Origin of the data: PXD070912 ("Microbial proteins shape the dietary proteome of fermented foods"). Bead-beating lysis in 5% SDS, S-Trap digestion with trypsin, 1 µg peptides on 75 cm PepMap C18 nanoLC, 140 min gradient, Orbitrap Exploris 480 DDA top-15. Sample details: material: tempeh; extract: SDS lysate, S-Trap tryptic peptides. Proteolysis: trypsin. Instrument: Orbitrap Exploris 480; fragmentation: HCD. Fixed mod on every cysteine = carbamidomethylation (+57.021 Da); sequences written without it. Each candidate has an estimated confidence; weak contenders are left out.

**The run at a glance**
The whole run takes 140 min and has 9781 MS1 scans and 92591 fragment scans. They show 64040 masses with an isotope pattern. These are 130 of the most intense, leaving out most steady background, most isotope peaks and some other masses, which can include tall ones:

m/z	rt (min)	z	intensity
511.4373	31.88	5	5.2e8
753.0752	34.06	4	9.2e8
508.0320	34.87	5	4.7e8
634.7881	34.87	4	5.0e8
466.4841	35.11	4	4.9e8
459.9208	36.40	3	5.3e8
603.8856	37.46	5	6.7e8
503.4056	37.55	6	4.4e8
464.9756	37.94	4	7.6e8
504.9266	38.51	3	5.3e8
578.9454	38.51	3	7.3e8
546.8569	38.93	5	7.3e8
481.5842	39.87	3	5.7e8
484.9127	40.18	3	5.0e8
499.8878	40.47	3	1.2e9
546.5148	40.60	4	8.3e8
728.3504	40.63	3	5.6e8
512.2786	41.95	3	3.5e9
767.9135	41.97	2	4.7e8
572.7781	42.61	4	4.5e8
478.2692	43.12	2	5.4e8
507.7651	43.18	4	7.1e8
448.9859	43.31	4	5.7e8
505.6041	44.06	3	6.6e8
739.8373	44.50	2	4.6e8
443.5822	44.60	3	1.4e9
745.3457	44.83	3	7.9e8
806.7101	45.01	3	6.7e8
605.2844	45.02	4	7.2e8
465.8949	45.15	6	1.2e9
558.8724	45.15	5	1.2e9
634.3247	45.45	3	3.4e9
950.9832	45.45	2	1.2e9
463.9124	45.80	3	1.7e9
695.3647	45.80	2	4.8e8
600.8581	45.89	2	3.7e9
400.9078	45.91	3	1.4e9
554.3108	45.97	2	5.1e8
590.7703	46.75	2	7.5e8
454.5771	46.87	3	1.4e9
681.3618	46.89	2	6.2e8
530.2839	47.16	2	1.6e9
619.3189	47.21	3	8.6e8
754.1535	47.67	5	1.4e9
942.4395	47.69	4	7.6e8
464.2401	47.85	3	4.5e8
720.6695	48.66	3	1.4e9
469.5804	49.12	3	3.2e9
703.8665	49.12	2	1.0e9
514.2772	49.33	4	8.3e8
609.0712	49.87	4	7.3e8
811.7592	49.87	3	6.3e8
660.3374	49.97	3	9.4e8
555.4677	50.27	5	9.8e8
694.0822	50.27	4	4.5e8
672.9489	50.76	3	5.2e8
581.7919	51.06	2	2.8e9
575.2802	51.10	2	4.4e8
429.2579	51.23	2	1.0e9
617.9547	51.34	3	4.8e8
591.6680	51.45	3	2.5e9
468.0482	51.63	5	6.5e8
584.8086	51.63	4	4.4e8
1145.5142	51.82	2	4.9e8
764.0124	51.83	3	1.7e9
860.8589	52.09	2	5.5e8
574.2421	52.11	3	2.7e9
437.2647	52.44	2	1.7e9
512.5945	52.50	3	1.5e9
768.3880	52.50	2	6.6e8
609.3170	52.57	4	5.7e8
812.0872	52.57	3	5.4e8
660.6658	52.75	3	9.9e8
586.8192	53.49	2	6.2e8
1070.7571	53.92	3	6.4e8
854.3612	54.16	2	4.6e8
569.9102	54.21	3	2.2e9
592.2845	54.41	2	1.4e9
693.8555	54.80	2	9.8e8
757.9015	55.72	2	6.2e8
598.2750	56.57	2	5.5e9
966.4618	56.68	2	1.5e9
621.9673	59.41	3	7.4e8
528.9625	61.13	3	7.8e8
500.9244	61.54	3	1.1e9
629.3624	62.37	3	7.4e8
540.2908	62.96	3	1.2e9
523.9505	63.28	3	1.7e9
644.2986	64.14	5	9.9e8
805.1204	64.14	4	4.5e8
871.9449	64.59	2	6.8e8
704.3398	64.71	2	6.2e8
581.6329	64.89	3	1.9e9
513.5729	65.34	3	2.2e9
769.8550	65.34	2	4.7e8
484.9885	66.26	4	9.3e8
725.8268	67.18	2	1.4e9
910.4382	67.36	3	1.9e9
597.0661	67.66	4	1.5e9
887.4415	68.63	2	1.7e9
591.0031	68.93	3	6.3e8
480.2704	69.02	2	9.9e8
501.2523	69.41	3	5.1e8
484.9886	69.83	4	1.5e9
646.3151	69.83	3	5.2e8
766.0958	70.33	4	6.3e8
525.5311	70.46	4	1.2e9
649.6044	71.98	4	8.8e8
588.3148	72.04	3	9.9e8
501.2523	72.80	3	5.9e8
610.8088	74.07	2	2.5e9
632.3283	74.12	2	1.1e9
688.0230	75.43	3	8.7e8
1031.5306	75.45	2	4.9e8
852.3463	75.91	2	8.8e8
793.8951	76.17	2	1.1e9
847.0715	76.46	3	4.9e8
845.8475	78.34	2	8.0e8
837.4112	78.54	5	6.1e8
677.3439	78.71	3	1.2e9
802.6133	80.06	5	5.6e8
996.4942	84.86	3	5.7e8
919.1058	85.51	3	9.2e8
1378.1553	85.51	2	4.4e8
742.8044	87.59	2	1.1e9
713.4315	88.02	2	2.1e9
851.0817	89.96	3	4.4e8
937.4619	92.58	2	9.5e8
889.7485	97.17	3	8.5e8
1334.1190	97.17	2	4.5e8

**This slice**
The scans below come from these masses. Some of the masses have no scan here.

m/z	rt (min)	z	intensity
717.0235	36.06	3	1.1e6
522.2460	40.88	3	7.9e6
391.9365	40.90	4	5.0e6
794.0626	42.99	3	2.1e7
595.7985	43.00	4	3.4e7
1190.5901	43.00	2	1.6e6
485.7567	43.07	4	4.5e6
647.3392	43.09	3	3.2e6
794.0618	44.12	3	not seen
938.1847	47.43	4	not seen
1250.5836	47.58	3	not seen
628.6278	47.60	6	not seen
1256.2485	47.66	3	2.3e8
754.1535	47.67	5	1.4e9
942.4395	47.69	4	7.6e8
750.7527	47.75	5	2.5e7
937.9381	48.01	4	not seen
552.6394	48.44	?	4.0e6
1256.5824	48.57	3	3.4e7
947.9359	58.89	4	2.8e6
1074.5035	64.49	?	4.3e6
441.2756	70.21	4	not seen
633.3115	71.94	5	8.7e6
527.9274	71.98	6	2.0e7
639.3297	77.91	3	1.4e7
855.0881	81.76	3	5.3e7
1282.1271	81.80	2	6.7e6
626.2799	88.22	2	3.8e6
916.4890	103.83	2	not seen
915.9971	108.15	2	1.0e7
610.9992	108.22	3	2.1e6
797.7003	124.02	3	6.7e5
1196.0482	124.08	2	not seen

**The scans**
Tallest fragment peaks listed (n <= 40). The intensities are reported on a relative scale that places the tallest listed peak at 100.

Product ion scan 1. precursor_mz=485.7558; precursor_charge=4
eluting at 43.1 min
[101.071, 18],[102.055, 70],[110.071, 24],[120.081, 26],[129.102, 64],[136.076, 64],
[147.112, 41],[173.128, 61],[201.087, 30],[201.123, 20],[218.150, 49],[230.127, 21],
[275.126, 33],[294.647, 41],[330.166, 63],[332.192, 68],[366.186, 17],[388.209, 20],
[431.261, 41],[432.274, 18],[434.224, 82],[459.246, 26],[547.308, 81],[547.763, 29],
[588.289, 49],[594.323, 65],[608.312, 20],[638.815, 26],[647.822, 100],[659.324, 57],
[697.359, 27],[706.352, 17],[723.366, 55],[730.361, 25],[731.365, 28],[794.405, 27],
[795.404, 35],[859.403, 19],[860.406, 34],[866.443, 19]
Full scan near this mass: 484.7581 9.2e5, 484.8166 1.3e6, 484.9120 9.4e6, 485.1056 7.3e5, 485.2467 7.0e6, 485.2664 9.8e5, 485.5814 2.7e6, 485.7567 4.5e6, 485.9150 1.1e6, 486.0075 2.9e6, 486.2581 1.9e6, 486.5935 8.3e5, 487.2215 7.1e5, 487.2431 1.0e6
Peak identities: y_1 at 147.11, y_2 at 218.15, y_4 at 434.22, y_5 at 547.31, b_2 at 201.12, b_12^2 at 647.82, b_13^2 at 697.36, y_1-18 at 129.10, b_12-18^2 at 638.82, a_2 at 173.13, int. LTD at 330.17, immonium H at 110.07
Peptide matches:
  TVSHSHKTTLSDVLTDAK (0.90)
Likely also present: HHLAEAAEYVGQK, charge 3, m/z 484.91; its peaks: b_2 at 275.13, y_3 at 332.19, b_3 at 388.21, y_4 at 431.26, b_4 at 459.25, b_5 at 588.29, y_5 at 594.32, b_6 at 659.32, y_6 at 723.37, b_7 at 730.36, y_7 at 794.41, b_8 at 859.40

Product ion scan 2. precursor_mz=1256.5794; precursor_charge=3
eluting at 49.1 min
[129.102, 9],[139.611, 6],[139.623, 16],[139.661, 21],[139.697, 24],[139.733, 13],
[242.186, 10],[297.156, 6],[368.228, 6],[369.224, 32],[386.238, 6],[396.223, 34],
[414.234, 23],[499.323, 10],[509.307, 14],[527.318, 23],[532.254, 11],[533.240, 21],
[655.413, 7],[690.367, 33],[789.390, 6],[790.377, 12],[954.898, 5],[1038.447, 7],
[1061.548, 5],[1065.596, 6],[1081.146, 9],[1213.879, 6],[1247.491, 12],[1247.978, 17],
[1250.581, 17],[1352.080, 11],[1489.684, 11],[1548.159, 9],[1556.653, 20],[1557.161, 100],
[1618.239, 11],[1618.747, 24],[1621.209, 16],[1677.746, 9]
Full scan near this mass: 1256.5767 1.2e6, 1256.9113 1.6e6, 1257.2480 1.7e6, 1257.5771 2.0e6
Peak identities: y_4 at 533.24, y_6 at 790.38, y_21^2 at 1352.08, y_25^2 at 1557.16, y_26^2 at 1621.21, y_27^2 at 1677.75, b_5 at 414.23, b_6 at 527.32, b_7 at 655.41, b_11 at 1065.60, b_26^2 at 1489.68, b_28^2 at 1618.24, y_1-18 at 129.10, y_25-18^2 at 1548.16, b_4-18 at 297.16, b_5-18 at 396.22, b_6-18 at 509.31, b_8-17^2 at 368.23, a_5 at 386.24, a_6 at 499.32, parent-18^3 at 1250.58, int. IK at 242.19, b_28^2 M+1 at 1618.75
Peptide matches:
  GGLSVIKPPTDEQQQRPQEEEEEEEDEKPQ[+0.9840]CK (0.30)
  GGLSVIKPPTDEQQQRPQ[+0.9840]EEEEEEEDEKPQCK (0.05)
  GGLSVIKPPTDEQQ[+0.9840]QRPQEEEEEEEDEKPQCK (0.05)
  GGLSVIKPPTDEQQQ[+0.9840]RPQEEEEEEEDEKPQCK (0.05)

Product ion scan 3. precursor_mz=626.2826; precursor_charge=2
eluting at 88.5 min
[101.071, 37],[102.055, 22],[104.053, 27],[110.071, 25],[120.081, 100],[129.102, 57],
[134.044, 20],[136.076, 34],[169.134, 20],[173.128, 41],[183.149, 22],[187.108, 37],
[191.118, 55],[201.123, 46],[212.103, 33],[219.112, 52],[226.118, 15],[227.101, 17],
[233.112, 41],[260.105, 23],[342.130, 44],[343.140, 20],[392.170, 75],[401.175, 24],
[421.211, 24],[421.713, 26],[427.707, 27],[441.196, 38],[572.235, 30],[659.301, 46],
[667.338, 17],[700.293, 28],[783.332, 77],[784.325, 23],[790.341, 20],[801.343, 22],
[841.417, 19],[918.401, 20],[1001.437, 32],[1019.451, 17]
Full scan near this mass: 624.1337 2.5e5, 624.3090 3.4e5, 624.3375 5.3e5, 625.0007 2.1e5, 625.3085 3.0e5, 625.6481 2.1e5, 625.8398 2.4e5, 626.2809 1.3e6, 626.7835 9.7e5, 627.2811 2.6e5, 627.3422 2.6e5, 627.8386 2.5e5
Peak identities: y_1 at 134.04, y_2 at 233.11, b_2 at 219.11, b_6 at 659.30, b_7 at 790.34, b_8 at 918.40, b_9 at 1019.45, b_9-18 at 1001.44, a_2 at 191.12, int. PED at 342.13, int. PEDV at 441.20, int. PEDVM at 572.24, int. PEDVMQ at 700.29, immonium Q at 101.07, immonium E at 102.06, immonium M at 104.05, immonium F at 120.08
Peptide matches:
  FAPEDVMQTVD (0.99)

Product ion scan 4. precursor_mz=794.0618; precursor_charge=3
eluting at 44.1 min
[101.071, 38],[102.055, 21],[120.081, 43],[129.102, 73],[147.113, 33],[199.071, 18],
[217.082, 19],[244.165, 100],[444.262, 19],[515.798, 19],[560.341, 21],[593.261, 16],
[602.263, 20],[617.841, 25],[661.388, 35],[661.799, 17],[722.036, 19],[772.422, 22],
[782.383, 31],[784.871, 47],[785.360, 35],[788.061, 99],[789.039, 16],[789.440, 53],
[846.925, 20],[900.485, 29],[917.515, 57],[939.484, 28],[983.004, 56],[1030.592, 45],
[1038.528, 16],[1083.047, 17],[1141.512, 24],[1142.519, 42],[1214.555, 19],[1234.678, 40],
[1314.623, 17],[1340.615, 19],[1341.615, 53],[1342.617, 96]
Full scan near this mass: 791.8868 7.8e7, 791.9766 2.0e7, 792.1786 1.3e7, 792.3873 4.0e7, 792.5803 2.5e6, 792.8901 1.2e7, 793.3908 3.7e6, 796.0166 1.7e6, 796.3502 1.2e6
Peak identities: y_1 at 147.11, y_5 at 560.34, y_6 at 661.39, y_7 at 789.44, y_8 at 917.52, y_9 at 1030.59, y_9^2 at 515.80, y_11 at 1234.68, y_11^2 at 617.84, y_15^2 at 846.93, y_17^2 at 939.48, y_18^2 at 983.00, y_20^3 at 722.04, b_2 at 217.08, b_12^2 at 602.26, y_1-18 at 129.10, y_7-17 at 772.42, y_8-17 at 900.49, y_19-17^2 at 1038.53, b_2-18 at 199.07, b_12-18^2 at 593.26, a_1 at 102.06, parent-18^3 at 788.06, immonium Q at 101.07, immonium F at 120.08
Peptide matches:
  ESAQSGKDNTQGFLQQTGEKVK (0.99)

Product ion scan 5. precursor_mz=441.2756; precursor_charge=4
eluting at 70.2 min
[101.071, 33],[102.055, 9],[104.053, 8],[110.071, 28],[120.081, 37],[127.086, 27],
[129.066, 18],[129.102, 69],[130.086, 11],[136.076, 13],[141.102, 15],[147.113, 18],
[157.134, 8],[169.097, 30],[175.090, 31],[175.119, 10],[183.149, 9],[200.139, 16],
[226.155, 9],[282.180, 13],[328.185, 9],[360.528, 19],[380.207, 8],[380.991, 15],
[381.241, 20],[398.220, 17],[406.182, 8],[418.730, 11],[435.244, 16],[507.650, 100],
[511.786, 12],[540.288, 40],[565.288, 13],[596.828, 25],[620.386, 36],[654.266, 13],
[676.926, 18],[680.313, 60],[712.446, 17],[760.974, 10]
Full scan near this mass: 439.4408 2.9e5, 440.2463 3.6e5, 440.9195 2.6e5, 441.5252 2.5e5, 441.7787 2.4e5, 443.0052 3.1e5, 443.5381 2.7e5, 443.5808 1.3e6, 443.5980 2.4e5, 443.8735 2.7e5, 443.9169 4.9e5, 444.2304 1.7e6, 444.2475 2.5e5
Peak identities: y_1 at 147.11, y_12^2 at 676.93, y_13^2 at 712.45, y_14^2 at 760.97, y_14^3 at 507.65, y_14^4 at 380.99, b_2 at 129.07, y_1-18 at 129.10, y_1-17 at 130.09, a_2 at 101.07, int. AIP at 282.18, immonium E at 102.06, y_14^4 M+1 at 381.24
Peptide matches:
  GAIPALPKEEAALKLIK (0.90)

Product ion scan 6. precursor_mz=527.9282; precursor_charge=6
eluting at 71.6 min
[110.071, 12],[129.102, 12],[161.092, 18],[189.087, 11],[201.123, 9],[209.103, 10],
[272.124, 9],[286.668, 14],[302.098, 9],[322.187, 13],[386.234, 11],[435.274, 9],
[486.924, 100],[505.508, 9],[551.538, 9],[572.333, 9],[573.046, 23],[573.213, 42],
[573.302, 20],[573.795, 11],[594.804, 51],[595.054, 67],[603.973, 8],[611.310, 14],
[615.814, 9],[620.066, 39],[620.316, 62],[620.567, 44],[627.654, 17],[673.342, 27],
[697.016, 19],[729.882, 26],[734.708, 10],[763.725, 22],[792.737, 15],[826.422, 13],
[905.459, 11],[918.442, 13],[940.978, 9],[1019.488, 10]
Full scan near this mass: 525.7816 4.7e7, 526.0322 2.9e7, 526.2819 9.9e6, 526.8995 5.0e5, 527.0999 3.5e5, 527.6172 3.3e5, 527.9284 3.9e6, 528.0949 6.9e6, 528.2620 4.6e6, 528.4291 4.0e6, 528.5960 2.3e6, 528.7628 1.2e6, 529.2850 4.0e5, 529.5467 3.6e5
Peak identities: y_2 at 322.19, y_3 at 435.27, y_4 at 572.33, y_4^2 at 286.67, y_6^2 at 386.23, y_11^2 at 729.88, y_11^3 at 486.92, y_14^2 at 905.46, y_14^3 at 603.97, y_15^2 at 940.98, y_15^3 at 627.65, y_16^3 at 673.34, y_17^3 at 697.02, y_18^3 at 734.71, y_19^3 at 763.73, y_20^3 at 792.74, y_21^3 at 826.42, b_3 at 272.12, b_6 at 573.21, a_2 at 129.10, int. TS-28 at 161.09, int. TS at 189.09, int. SL at 201.12, int. AH at 209.10, int. DAD at 302.10, immonium H at 110.07
Peptide matches:
  VGDADDITSSLAHAHVDWRETDKAHIFR (0.99)

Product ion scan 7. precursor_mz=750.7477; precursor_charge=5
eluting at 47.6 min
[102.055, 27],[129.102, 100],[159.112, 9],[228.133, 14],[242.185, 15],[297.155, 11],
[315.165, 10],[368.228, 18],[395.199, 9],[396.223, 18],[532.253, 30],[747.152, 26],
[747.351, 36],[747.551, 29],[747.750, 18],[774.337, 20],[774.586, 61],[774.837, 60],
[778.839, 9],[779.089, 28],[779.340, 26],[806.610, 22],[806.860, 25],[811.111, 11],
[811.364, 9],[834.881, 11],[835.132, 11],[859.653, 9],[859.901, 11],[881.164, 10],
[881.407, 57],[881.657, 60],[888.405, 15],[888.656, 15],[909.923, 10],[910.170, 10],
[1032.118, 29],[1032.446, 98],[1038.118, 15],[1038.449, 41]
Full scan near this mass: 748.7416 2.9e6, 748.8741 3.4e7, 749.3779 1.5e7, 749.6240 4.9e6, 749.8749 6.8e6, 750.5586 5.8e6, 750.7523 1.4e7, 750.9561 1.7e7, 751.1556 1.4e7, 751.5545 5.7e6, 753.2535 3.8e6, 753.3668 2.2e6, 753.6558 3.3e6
Peak identities: no assignments
Peptide matches: not identified

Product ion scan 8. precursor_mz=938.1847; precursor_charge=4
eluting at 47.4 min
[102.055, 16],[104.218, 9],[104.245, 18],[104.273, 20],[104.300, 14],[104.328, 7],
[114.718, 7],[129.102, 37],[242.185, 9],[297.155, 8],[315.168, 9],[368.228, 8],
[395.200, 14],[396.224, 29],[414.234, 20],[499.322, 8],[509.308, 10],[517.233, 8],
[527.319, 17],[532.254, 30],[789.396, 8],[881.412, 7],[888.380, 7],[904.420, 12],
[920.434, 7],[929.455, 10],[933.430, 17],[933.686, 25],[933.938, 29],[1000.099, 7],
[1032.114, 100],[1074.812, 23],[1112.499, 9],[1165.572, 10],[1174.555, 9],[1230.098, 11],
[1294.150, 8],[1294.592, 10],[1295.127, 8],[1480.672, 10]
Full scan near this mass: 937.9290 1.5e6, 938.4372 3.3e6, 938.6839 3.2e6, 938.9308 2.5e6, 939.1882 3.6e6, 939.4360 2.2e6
Peak identities: y_4 at 532.25, y_6 at 789.40, y_6^2 at 395.20, y_7 at 904.42, y_8^2 at 517.23, y_24^3 at 1000.10, b_4 at 315.17, b_5 at 414.23, b_6 at 527.32, b_21^2 at 1165.57, b_22^2 at 1230.10, b_23^2 at 1294.59, y_1-18 at 129.10, b_4-18 at 297.16, b_5-18 at 396.22, b_6-18 at 509.31, b_8-17^2 at 368.23, a_6 at 499.32, parent-18^4 at 933.69, parent-17^4 at 933.94, int. IK at 242.19, immonium E at 102.06
Peptide matches:
  GGLSVIKPPTDEQQQRPQ[-17.0265]EEEEEEEDEKPQCK (0.10)
  GGLSVIKPPTDEQQ[-17.0265]QRPQEEEEEEEDEKPQCK (0.10)
  GGLSVIKPPTDEQ[-17.0265]QQRPQEEEEEEEDEKPQCK (0.10)
  GGLSVIKPPTDEQQQ[-17.0265]RPQEEEEEEEDEKPQCK (0.10)

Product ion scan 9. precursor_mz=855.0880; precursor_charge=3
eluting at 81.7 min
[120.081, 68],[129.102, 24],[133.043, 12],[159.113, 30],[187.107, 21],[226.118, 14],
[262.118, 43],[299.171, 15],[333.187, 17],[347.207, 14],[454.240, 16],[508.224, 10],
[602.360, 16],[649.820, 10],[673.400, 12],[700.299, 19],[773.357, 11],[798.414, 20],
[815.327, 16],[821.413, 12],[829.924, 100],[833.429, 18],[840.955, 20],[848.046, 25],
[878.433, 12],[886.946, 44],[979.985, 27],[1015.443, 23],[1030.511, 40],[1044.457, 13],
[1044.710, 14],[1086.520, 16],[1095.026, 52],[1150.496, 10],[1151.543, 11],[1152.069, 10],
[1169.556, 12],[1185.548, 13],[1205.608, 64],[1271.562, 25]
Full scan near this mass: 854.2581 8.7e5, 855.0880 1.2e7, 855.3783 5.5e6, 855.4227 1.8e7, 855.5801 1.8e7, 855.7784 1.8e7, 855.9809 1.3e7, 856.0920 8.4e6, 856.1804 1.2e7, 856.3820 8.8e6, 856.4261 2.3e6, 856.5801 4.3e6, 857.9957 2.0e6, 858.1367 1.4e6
Peak identities: y_6 at 602.36, y_7 at 673.40, y_8 at 833.43, y_11 at 1205.61, y_15^2 at 829.92, y_16^2 at 886.95, y_17^2 at 979.99, y_18^2 at 1030.51, b_3 at 262.12, y_15-17^2 at 821.41, y_16-17^2 at 878.43, b_7-18 at 773.36, int. AGVA at 299.17, int. PNNK at 454.24, immonium F at 120.08, immonium C(cam) at 133.04
Peptide matches:
  GGFIETWNPNNKPFQCAGVALSR (0.98)

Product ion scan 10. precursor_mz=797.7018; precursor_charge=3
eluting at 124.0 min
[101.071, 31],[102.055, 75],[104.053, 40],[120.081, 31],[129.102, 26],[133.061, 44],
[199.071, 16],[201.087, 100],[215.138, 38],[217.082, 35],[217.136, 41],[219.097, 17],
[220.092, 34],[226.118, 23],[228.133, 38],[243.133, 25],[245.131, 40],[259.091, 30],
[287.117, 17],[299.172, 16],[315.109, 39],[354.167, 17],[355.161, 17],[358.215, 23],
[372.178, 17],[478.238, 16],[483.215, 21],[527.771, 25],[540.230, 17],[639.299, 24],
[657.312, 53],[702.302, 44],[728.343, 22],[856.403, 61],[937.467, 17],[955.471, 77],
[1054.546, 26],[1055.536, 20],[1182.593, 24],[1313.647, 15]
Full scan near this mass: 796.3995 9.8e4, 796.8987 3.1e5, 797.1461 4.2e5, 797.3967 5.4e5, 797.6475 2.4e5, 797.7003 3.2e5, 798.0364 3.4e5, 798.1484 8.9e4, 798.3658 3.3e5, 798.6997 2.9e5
Peak identities: y_2 at 219.10, b_2 at 243.13, b_3 at 372.18, b_6 at 657.31, b_7 at 728.34, b_8 at 856.40, b_9 at 955.47, b_10 at 1054.55, b_11 at 1182.59, b_12 at 1313.65, y_2-18 at 201.09, b_3-18 at 354.17, b_4-18 at 483.22, b_5-18 at 540.23, b_6-18 at 639.30, b_9-18 at 937.47, a_1 at 102.06, a_2 at 215.14, int. SE-18 at 199.07, int. SE at 217.08, int. ML-28 at 217.14, int. QV at 228.13, int. ML at 245.13, int. EE at 259.09, int. VAQ at 299.17, immonium Q at 101.07, immonium M at 104.05
Peptide matches:
  EIEEGVAQVVQMLEEAENSSEA (0.90)

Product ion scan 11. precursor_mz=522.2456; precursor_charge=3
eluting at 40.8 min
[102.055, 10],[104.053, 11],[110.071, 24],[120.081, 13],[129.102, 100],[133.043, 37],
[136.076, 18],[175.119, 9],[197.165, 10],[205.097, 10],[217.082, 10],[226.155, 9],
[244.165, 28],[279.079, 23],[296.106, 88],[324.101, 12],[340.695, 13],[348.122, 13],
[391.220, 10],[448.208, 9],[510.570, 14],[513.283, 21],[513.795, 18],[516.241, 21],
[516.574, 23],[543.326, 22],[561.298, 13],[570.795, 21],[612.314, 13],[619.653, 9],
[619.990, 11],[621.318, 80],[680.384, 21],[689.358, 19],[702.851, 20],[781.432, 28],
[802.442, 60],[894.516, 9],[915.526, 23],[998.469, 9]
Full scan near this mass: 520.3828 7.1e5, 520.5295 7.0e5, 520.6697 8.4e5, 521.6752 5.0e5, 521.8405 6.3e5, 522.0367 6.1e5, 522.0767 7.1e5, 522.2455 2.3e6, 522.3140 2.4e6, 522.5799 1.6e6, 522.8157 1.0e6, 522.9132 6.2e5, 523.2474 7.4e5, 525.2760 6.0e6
Peak identities: y_2 at 244.17, y_5 at 543.33, y_6 at 680.38, y_6^2 at 340.70, y_7 at 781.43, y_7^2 at 391.22, y_8 at 894.52, y_9^2 at 513.28, y_10^2 at 570.80, y_11^2 at 621.32, y_12^2 at 702.85, b_2 at 324.10, y_1-18 at 129.10, y_2-18 at 226.16, y_11-18^2 at 612.31, a_1 at 133.04, a_2 at 296.11, parent-18^3 at 516.24, parent-17^3 at 516.57, int. TD at 217.08, int. TDM at 348.12, immonium M at 104.05, immonium H at 110.07, immonium Y at 136.08
Peptide matches:
  CYTDMITHGNKPK (0.99)

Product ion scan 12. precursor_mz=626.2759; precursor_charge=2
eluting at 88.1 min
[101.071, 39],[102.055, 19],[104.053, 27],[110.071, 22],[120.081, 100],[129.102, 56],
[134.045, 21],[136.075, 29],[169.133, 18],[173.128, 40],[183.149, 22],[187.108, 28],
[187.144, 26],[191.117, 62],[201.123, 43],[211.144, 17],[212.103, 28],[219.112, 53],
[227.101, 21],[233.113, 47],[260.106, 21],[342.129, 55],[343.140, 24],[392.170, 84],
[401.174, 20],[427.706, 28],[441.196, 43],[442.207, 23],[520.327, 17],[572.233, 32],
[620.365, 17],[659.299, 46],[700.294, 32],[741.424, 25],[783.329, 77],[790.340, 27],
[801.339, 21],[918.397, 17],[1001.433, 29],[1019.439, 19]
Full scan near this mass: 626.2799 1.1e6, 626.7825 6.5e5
Same precursor as scan 3 and at about the same time. Recurring here: scan 3's b_2, b_6, b_7, b_8, b_9, y_1 and y_2.
Peak identities: y_1 at 134.05, y_2 at 233.11, b_2 at 219.11, b_6 at 659.30, b_7 at 790.34, b_8 at 918.40, b_9 at 1019.44, b_9-18 at 1001.43, a_2 at 191.12, int. PED at 342.13, int. PEDV at 441.20, int. PEDVM at 572.23, int. PEDVMQ at 700.29, immonium Q at 101.07, immonium E at 102.06, immonium M at 104.05, immonium F at 120.08
Peptide matches:
  FAPEDVMQTVD (0.90)

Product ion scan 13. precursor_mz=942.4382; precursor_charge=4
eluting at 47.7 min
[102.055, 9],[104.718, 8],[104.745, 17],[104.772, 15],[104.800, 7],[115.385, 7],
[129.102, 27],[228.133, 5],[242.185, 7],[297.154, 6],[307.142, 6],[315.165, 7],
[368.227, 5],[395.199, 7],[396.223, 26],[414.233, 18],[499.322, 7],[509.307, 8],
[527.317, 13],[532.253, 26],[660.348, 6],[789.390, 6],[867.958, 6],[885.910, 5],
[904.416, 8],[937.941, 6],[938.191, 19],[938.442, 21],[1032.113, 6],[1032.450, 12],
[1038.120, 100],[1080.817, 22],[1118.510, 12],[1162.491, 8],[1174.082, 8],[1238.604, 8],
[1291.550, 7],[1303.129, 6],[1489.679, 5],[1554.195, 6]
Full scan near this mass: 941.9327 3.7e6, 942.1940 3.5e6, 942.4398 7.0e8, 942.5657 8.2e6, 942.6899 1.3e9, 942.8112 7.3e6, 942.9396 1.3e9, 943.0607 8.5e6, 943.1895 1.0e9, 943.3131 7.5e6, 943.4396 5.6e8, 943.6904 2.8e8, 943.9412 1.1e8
Peak identities: y_2 at 307.14, y_4 at 532.25, y_5 at 660.35, y_6 at 789.39, y_6^2 at 395.20, y_7 at 904.42, y_9 at 1162.49, y_10 at 1291.55, y_25^3 at 1038.12, y_26^3 at 1080.82, y_27^3 at 1118.51, b_3 at 228.13, b_4 at 315.17, b_5 at 414.23, b_6 at 527.32, b_16^2 at 867.96, b_21^2 at 1174.08, b_22^2 at 1238.60, b_23^2 at 1303.13, b_26^2 at 1489.68, b_27^2 at 1554.20, y_1-18 at 129.10, b_4-18 at 297.15, b_5-18 at 396.22, b_6-18 at 509.31, b_8-17^2 at 368.23, a_6 at 499.32, parent-18^4 at 937.94, int. IK at 242.19, immonium E at 102.06, parent-18^4 M+1 at 938.19, parent-18^4 M+2 at 938.44
Peptide matches:
  GGLSVIKPPTDEQQQRPQEEEEEEEDEKPQCK (0.90)

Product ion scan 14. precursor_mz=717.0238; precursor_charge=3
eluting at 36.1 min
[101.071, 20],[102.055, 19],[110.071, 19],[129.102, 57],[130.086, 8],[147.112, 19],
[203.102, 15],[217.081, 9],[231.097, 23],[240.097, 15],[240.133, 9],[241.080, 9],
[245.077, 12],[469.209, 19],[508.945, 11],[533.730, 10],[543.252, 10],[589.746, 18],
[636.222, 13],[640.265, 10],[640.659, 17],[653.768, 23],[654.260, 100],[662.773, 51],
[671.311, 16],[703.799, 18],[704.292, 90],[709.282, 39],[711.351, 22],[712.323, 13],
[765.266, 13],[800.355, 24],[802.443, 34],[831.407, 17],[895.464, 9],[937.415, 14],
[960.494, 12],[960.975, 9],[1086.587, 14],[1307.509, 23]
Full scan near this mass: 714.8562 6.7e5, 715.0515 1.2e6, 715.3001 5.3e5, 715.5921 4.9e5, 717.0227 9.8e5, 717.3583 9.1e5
Peak identities: y_1 at 147.11, y_8 at 802.44, y_11 at 1086.59, y_17^2 at 895.46, b_2 at 231.10, y_1-18 at 129.10, y_1-17 at 130.09, a_2 at 203.10, parent-17^3 at 711.35, immonium Q at 101.07, immonium E at 102.06
Peptide matches:
  TEEKTNQTMGNIGEKAQAAK (0.90)

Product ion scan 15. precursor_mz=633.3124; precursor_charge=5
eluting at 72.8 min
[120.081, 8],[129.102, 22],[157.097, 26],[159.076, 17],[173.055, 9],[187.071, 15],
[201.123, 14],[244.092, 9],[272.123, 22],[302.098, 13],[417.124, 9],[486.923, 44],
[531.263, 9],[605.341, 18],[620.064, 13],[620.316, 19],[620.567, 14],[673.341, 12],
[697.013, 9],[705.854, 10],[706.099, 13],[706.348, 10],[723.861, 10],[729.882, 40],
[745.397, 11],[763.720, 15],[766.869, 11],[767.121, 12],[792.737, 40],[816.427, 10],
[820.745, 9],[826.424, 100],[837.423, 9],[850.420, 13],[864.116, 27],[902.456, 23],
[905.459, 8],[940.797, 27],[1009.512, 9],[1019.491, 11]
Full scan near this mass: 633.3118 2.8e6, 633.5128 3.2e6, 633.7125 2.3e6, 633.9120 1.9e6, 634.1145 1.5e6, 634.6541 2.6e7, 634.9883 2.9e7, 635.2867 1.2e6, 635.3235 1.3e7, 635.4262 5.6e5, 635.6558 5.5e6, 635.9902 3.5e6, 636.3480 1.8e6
Same neutral mass as scan 6, in a different charge state. Recurring here: that scan's y_11^2, y_11^3, y_14^2, y_16^3, y_17^3, y_19^3, y_20^3 and y_21^3.
Peak identities: y_11^2 at 729.88, y_11^3 at 486.92, y_14^2 at 905.46, y_16^2 at 1009.51, y_16^3 at 673.34, y_17^3 at 697.01, y_19^3 at 763.72, y_20^3 at 792.74, y_21^3 at 826.42, y_22^3 at 864.12, y_23^3 at 902.46, y_24^3 at 940.80, b_2 at 157.10, b_3 at 272.12, a_2 at 129.10, int. DA-28 at 159.08, int. GD at 173.06, int. DA at 187.07, int. SL at 201.12, int. GDA at 244.09, int. DAD at 302.10, int. DADD at 417.12, immonium F at 120.08
Peptide matches:
  VGDADDITSSLAHAHVDWRETDKAHIFR (0.90)

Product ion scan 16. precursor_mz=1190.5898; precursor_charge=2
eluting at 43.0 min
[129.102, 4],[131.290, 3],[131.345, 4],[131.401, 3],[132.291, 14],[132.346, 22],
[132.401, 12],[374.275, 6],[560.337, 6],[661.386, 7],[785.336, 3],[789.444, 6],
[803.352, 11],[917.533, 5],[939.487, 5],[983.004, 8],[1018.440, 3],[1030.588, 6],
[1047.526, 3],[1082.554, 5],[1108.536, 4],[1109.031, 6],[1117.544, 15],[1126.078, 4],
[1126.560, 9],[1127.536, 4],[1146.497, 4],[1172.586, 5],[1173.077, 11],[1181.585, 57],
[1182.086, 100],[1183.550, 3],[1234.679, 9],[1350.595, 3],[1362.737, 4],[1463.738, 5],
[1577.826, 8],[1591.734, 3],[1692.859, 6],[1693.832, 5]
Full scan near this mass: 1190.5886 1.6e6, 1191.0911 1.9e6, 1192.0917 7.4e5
Same neutral mass as scan 4, in a different charge state. The peaks in common include that scan's y_5, y_6, y_7, y_9, y_11, y_17^2 and y_18^2.
Peak identities: y_3 at 374.28, y_5 at 560.34, y_6 at 661.39, y_7 at 789.44, y_9 at 1030.59, y_11 at 1234.68, y_12 at 1362.74, y_14 at 1577.83, y_15 at 1692.86, y_17^2 at 939.49, y_18^2 at 983.00, y_20^2 at 1082.55, y_21^2 at 1126.08, b_8 at 803.35, b_10 at 1018.44, b_11 at 1146.50, b_13 at 1350.60, b_15 at 1591.73, b_21^2 at 1117.54, y_1-18 at 129.10, b_8-18 at 785.34, b_21-18^2 at 1108.54, b_21-17^2 at 1109.03, parent-18^2 at 1181.59, parent-17^2 at 1182.09
Peptide matches:
  ESAQSGKDNTQGFLQQTGEKVK (0.99)

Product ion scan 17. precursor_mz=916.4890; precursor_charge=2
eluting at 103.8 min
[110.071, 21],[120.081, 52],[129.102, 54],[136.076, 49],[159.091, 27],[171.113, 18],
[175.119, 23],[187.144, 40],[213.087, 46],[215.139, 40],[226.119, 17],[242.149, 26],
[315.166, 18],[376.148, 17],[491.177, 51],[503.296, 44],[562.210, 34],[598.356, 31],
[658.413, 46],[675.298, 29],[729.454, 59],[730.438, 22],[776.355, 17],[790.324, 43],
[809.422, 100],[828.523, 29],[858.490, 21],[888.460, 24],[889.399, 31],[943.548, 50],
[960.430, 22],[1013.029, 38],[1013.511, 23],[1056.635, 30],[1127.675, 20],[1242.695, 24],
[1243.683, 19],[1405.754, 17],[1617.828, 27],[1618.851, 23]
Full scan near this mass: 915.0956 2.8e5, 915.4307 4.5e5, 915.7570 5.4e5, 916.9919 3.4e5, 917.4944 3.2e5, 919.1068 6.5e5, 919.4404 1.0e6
Peak identities: y_6 at 658.41, y_7 at 729.45, y_8 at 828.52, y_9 at 943.55, y_10 at 1056.64, y_11 at 1127.68, y_12 at 1242.70, y_13 at 1405.75, y_15 at 1617.83, y_15^2 at 809.42, b_2 at 215.14, b_7 at 776.36, a_2 at 187.14, int. VA at 171.11, int. PD at 213.09, int. AN[+0.9840]K at 315.17, int. PDYD at 491.18, int. PDYDAL at 675.30, immonium Y at 136.08
Peptide matches:
  LTPDYDALDVAN[+0.9840]KIGII (0.90)

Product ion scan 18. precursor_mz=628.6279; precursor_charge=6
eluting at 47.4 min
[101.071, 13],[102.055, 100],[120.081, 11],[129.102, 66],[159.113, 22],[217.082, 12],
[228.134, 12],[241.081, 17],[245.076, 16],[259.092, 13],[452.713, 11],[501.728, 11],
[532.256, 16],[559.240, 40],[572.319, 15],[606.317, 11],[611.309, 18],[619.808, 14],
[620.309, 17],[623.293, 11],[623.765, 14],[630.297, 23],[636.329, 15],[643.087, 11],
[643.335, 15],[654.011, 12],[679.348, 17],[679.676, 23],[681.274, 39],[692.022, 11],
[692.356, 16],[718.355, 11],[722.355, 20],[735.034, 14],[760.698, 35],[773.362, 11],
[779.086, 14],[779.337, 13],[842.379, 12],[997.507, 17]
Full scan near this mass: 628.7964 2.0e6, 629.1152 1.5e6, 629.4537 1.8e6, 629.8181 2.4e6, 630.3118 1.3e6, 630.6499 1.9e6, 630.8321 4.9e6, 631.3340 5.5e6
Peak identities: y_4 at 532.26, y_7^2 at 452.71, b_3 at 228.13, b_18^3 at 654.01, y_1-18 at 129.10, y_5-17 at 643.34, immonium Q at 101.07, immonium E at 102.06
Peptide matches:
  GGLSVIKPPTDEQQQRPQEEEEEEEDEKPQCK (0.60)

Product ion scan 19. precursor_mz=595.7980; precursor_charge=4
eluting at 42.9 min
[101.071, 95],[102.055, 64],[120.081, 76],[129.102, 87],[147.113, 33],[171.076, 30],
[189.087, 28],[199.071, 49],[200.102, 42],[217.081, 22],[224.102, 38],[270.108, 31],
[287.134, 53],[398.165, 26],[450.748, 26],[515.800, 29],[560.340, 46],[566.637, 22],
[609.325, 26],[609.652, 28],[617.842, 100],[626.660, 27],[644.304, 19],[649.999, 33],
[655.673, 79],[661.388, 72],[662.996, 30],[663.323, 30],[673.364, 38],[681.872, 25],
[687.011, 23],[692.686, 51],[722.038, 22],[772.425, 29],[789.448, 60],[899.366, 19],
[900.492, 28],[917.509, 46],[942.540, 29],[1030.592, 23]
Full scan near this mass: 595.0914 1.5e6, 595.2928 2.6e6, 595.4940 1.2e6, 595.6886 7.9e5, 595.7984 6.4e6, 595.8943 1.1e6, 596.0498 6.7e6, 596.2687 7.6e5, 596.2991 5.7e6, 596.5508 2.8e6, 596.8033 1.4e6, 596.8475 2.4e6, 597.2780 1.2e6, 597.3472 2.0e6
The same neutral mass as scan 4, in a different charge state. Shared peaks include that scan's y_5, y_6, y_7, y_8, y_9, y_9^2, y_11^2 and y_20^3.
Peak identities: y_1 at 147.11, y_5 at 560.34, y_6 at 661.39, y_7 at 789.45, y_8 at 917.51, y_9 at 1030.59, y_9^2 at 515.80, y_11^2 at 617.84, y_12^2 at 681.87, y_17^3 at 626.66, y_18^3 at 655.67, y_20^3 at 722.04, b_2 at 217.08, y_1-18 at 129.10, y_7-17 at 772.43, y_8-17^2 at 450.75, y_11-17^2 at 609.33, y_12-17^2 at 673.36, b_2-18 at 199.07, b_3-18 at 270.11, b_4-18 at 398.17, a_1 at 102.06, a_2 at 189.09, int. AQ at 200.10, int. SAQ at 287.13, immonium Q at 101.07, immonium F at 120.08
Peptide matches:
  ESAQSGKDNTQGFLQQTGEKVK (0.99)

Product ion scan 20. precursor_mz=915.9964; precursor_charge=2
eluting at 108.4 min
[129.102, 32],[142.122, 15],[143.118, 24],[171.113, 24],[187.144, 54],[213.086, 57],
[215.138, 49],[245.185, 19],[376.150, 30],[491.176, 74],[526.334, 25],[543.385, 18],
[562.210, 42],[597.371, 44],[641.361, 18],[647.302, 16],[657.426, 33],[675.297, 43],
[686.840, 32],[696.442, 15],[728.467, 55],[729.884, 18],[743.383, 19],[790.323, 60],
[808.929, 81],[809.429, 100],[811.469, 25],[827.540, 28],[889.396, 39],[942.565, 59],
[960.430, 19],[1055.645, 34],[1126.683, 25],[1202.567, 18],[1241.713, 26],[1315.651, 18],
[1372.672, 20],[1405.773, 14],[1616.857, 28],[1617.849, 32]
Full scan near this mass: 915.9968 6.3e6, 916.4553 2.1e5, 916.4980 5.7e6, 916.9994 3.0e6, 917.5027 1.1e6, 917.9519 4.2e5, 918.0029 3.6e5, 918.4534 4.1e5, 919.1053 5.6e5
Relative to scan 17, this peptide measures about 0.99 Da lighter. The peaks in common include that scan's b_2. Moved by the same mass: scan 17's y_6 to 657.43, y_7 to 728.47, y_8 to 827.54, y_9 to 942.57, y_10 to 1055.65.
Peak identities: y_2 at 245.19, y_5 at 543.39, y_6 at 657.43, y_7 at 728.47, y_8 at 827.54, y_9 at 942.57, y_10 at 1055.65, y_11 at 1126.68, y_12 at 1241.71, y_15 at 1616.86, y_15^2 at 808.93, b_2 at 215.14, a_2 at 187.14, int. PDY at 376.15, int. PDYD at 491.18, int. PDYDA at 562.21, int. PDYDAL at 675.30, y_15^2 M+1 at 809.43, y_15 M+1 at 1617.85
Peptide matches:
  LTPDYDALDVANKIGII (0.99)

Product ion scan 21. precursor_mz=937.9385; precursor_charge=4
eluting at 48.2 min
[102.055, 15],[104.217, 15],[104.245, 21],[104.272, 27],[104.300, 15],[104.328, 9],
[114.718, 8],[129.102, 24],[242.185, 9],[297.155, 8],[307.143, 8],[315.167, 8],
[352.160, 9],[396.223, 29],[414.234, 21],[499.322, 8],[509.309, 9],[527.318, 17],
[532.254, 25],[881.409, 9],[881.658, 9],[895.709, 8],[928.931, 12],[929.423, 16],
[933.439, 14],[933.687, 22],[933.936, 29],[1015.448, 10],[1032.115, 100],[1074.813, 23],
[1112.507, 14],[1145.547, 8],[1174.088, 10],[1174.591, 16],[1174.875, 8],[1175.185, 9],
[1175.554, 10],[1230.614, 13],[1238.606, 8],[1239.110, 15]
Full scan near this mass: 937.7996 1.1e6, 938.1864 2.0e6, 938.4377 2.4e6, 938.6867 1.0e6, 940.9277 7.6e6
Peak identities: y_2 at 307.14, y_4 at 532.25, y_8 at 1015.45, y_25^3 at 1032.12, y_26^3 at 1074.81, y_27^3 at 1112.51, y_28^3 at 1145.55, b_4 at 315.17, b_5 at 414.23, b_6 at 527.32, b_21^2 at 1174.09, b_22^2 at 1238.61, y_1-18 at 129.10, b_4-18 at 297.16, b_5-18 at 396.22, b_6-18 at 509.31, a_6 at 499.32, parent-18^4 at 933.44, parent-17^4 at 933.69, int. IK at 242.19, immonium E at 102.06, parent-17^4 M+1 at 933.94, b_21^2 M+1 at 1174.59, b_22^2 M+1 at 1239.11
Peptide matches:
  GGLSVIKPPTDEQQQRPQEEEEEEE[-18.0106]DEKPQCK (0.10)
  GGLSVIKPPTDEQQQRPQEEEEEEEDE[-18.0106]KPQCK (0.10)
  GGLSVIKPPTDEQQQRPQEEEEEEED[-18.0106]EKPQCK (0.10)

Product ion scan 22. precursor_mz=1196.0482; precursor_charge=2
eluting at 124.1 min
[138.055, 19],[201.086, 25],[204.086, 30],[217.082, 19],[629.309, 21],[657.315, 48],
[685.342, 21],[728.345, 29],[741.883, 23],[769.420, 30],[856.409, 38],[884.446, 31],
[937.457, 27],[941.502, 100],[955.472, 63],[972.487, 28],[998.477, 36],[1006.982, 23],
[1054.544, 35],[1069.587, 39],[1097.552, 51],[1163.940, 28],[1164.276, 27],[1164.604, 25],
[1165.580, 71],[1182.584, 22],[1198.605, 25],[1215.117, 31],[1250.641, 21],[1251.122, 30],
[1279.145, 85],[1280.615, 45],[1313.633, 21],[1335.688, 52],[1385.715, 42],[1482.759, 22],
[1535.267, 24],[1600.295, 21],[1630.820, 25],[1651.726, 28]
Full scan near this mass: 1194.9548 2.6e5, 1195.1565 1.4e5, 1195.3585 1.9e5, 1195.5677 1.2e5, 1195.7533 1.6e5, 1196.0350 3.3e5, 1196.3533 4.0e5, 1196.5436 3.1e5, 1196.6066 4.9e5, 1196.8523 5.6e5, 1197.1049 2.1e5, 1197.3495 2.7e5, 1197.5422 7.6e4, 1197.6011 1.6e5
Same neutral mass as scan 10, at another charge and at about the same time. Recurring here: that scan's b_6, b_7, b_8, b_9, b_10, b_11 and b_12.
Peak identities: b_6 at 657.32, b_7 at 728.35, b_8 at 856.41, b_9 at 955.47, b_10 at 1054.54, b_11 at 1182.58, b_12 at 1313.63, y_2-18 at 201.09, b_9-18 at 937.46, b_11-18 at 1164.60, b_11-17 at 1165.58, a_6 at 629.31
Peptide matches:
  EIEEGVAQVVQMLEEAENSSEA (0.90)

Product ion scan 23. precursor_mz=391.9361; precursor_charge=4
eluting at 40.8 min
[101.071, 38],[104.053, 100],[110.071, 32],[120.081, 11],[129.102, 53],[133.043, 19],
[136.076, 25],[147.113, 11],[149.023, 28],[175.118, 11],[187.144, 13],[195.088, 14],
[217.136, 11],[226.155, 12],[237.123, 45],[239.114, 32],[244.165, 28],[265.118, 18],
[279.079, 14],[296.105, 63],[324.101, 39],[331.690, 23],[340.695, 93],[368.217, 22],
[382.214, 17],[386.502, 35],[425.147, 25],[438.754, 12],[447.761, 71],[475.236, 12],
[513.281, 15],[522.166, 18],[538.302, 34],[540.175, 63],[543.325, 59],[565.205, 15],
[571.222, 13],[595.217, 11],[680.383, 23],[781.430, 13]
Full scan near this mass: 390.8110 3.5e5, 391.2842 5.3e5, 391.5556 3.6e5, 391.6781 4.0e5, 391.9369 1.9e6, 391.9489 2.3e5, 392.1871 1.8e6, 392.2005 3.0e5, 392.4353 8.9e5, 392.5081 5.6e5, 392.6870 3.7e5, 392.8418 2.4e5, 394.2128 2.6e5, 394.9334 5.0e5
Same neutral mass as scan 11, at another charge and at about the same time. Recurring here: scan 11's b_2, y_2, y_5, y_6, y_6^2, y_7 and y_9^2.
Peak identities: y_1 at 147.11, y_2 at 244.17, y_5 at 543.33, y_6 at 680.38, y_6^2 at 340.70, y_7 at 781.43, y_8^2 at 447.76, y_9^2 at 513.28, b_2 at 324.10, b_3 at 425.15, b_4 at 540.18, y_1-18 at 129.10, y_2-18 at 226.16, y_7-18^2 at 382.21, y_8-18^2 at 438.75, b_4-18 at 522.17, a_1 at 133.04, a_2 at 296.11, int. HG at 195.09, int. YT-28 at 237.12, int. TH at 239.11, int. YT at 265.12, immonium M at 104.05, immonium H at 110.07, immonium Y at 136.08
Peptide matches:
  CYTDMITHGNKPK (0.99)

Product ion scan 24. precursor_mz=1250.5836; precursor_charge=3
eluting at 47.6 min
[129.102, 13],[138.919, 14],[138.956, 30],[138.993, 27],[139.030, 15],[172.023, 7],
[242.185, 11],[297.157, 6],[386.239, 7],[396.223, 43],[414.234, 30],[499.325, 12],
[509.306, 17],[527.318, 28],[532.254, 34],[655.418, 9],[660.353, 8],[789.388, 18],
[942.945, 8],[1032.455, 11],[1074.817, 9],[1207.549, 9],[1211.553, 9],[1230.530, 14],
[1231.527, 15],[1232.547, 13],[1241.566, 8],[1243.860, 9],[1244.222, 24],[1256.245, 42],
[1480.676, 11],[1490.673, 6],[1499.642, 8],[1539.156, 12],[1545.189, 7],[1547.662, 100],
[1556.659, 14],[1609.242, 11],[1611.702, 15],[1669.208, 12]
Peak identities: y_4 at 532.25, y_5 at 660.35, y_6 at 789.39, y_24^2 at 1499.64, b_5 at 414.23, b_6 at 527.32, b_7 at 655.42, y_1-18 at 129.10, y_25-18^2 at 1539.16, b_4-18 at 297.16, b_5-18 at 396.22, b_6-18 at 509.31, a_5 at 386.24, a_6 at 499.33
Peptide matches:
  GGLSVIKPPTDEQQ[-17.0265]QRPQEEEEEEEDEKPQCK (0.10)
  GGLSVIKPPTDEQQQRPQ[-17.0265]EEEEEEEDEKPQCK (0.10)
  GGLSVIKPPTDEQ[-17.0265]QQRPQEEEEEEEDEKPQCK (0.10)
  GGLSVIKPPTDEQQQ[-17.0265]RPQEEEEEEEDEKPQCK (0.10)

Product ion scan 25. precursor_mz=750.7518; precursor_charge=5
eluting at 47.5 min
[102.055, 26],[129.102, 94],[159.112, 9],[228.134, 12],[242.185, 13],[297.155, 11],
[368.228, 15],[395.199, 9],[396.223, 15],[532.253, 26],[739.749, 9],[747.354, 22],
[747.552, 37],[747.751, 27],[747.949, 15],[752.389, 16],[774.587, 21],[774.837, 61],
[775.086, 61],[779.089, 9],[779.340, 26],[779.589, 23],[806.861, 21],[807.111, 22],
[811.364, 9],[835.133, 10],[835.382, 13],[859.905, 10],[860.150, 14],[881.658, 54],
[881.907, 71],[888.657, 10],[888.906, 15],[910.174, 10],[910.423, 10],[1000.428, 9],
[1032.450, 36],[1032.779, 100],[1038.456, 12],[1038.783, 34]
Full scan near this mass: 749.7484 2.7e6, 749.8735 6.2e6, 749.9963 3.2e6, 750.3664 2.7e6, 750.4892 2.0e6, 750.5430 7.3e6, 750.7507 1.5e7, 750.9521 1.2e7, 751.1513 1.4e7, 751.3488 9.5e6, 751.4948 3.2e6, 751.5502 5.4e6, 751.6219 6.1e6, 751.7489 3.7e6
Peak identities: y_4 at 532.25, y_6^2 at 395.20, y_25^3 at 1032.45, b_3 at 228.13, y_1-18 at 129.10, b_4-18 at 297.16, b_5-18 at 396.22, b_8-17^2 at 368.23, parent-17^5 at 747.35, immonium E at 102.06, parent-17^5 M+1 at 747.55, parent-17^5 M+2 at 747.75, parent-17^5 M+3 at 747.95, y_25^3 M+1 at 1032.78
Peptide matches:
  GGLSVIKPPTDEQ[-17.0265]QQRPQEEEEEEEDEKPQCK (0.10)
  GGLSVIKPPTDEQQ[-17.0265]QRPQEEEEEEEDEKPQCK (0.10)
  GGLSVIKPPTDEQQQ[-17.0265]RPQEEEEEEEDEKPQCK (0.10)
  GGLSVIKPPTDEQQQRPQ[-17.0265]EEEEEEEDEKPQCK (0.10)

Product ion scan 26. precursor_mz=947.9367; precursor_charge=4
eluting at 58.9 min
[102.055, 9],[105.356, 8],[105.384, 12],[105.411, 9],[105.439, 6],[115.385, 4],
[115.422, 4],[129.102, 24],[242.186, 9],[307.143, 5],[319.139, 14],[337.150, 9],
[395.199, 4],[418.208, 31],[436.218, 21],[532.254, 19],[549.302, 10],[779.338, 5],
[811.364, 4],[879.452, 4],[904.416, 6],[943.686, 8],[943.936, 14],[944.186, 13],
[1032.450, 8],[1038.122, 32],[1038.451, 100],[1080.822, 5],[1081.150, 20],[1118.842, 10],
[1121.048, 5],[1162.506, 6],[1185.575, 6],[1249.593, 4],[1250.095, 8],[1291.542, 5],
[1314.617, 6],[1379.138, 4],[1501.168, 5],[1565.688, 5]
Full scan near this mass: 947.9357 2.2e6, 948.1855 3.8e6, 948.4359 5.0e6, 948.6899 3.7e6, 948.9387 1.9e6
Peak identities: no assignments
Peptide matches: unknown

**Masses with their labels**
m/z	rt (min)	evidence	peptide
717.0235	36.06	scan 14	TEEKTNQTMGNIGEKAQAAK
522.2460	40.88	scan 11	CYTDMITHGNKPK
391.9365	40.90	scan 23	CYTDMITHGNKPK
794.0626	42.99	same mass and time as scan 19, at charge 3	ESAQSGKDNTQGFLQQTGEKVK
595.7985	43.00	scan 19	ESAQSGKDNTQGFLQQTGEKVK
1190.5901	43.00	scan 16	ESAQSGKDNTQGFLQQTGEKVK
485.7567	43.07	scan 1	TVSHSHKTTLSDVLTDAK
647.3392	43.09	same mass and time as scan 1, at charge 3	TVSHSHKTTLSDVLTDAK
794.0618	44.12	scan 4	ESAQSGKDNTQGFLQQTGEKVK
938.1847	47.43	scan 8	GGLSVIKPPTDEQQQRPQ[-17.0265]EEEEEEEDEKPQCK (only a guess)
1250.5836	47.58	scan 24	GGLSVIKPPTDEQQ[-17.0265]QRPQEEEEEEEDEKPQCK (only a guess)
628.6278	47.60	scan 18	GGLSVIKPPTDEQQQRPQEEEEEEEDEKPQCK (uncertain)
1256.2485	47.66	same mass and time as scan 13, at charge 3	GGLSVIKPPTDEQQQRPQEEEEEEEDEKPQCK
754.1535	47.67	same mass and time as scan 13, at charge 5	GGLSVIKPPTDEQQQRPQEEEEEEEDEKPQCK
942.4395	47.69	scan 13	GGLSVIKPPTDEQQQRPQEEEEEEEDEKPQCK
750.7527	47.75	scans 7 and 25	GGLSVIKPPTDEQ[-17.0265]QQRPQEEEEEEEDEKPQCK (only a guess)
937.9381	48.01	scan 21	GGLSVIKPPTDEQQQRPQEEEEEEE[-18.0106]DEKPQCK (only a guess)
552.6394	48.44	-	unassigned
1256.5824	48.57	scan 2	GGLSVIKPPTDEQQQRPQEEEEEEEDEKPQ[+0.9840]CK (only a guess)
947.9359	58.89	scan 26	unassigned
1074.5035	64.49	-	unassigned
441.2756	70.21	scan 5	GAIPALPKEEAALKLIK
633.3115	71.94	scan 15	VGDADDITSSLAHAHVDWRETDKAHIFR
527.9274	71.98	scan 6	VGDADDITSSLAHAHVDWRETDKAHIFR
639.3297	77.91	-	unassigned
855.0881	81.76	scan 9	GGFIETWNPNNKPFQCAGVALSR
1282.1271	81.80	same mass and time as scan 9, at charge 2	GGFIETWNPNNKPFQCAGVALSR
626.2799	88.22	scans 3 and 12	FAPEDVMQTVD
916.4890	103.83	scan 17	LTPDYDALDVAN[+0.9840]KIGII
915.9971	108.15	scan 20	LTPDYDALDVANKIGII
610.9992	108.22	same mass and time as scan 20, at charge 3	LTPDYDALDVANKIGII
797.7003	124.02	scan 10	EIEEGVAQVVQMLEEAENSSEA
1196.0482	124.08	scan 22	EIEEGVAQVVQMLEEAENSSEA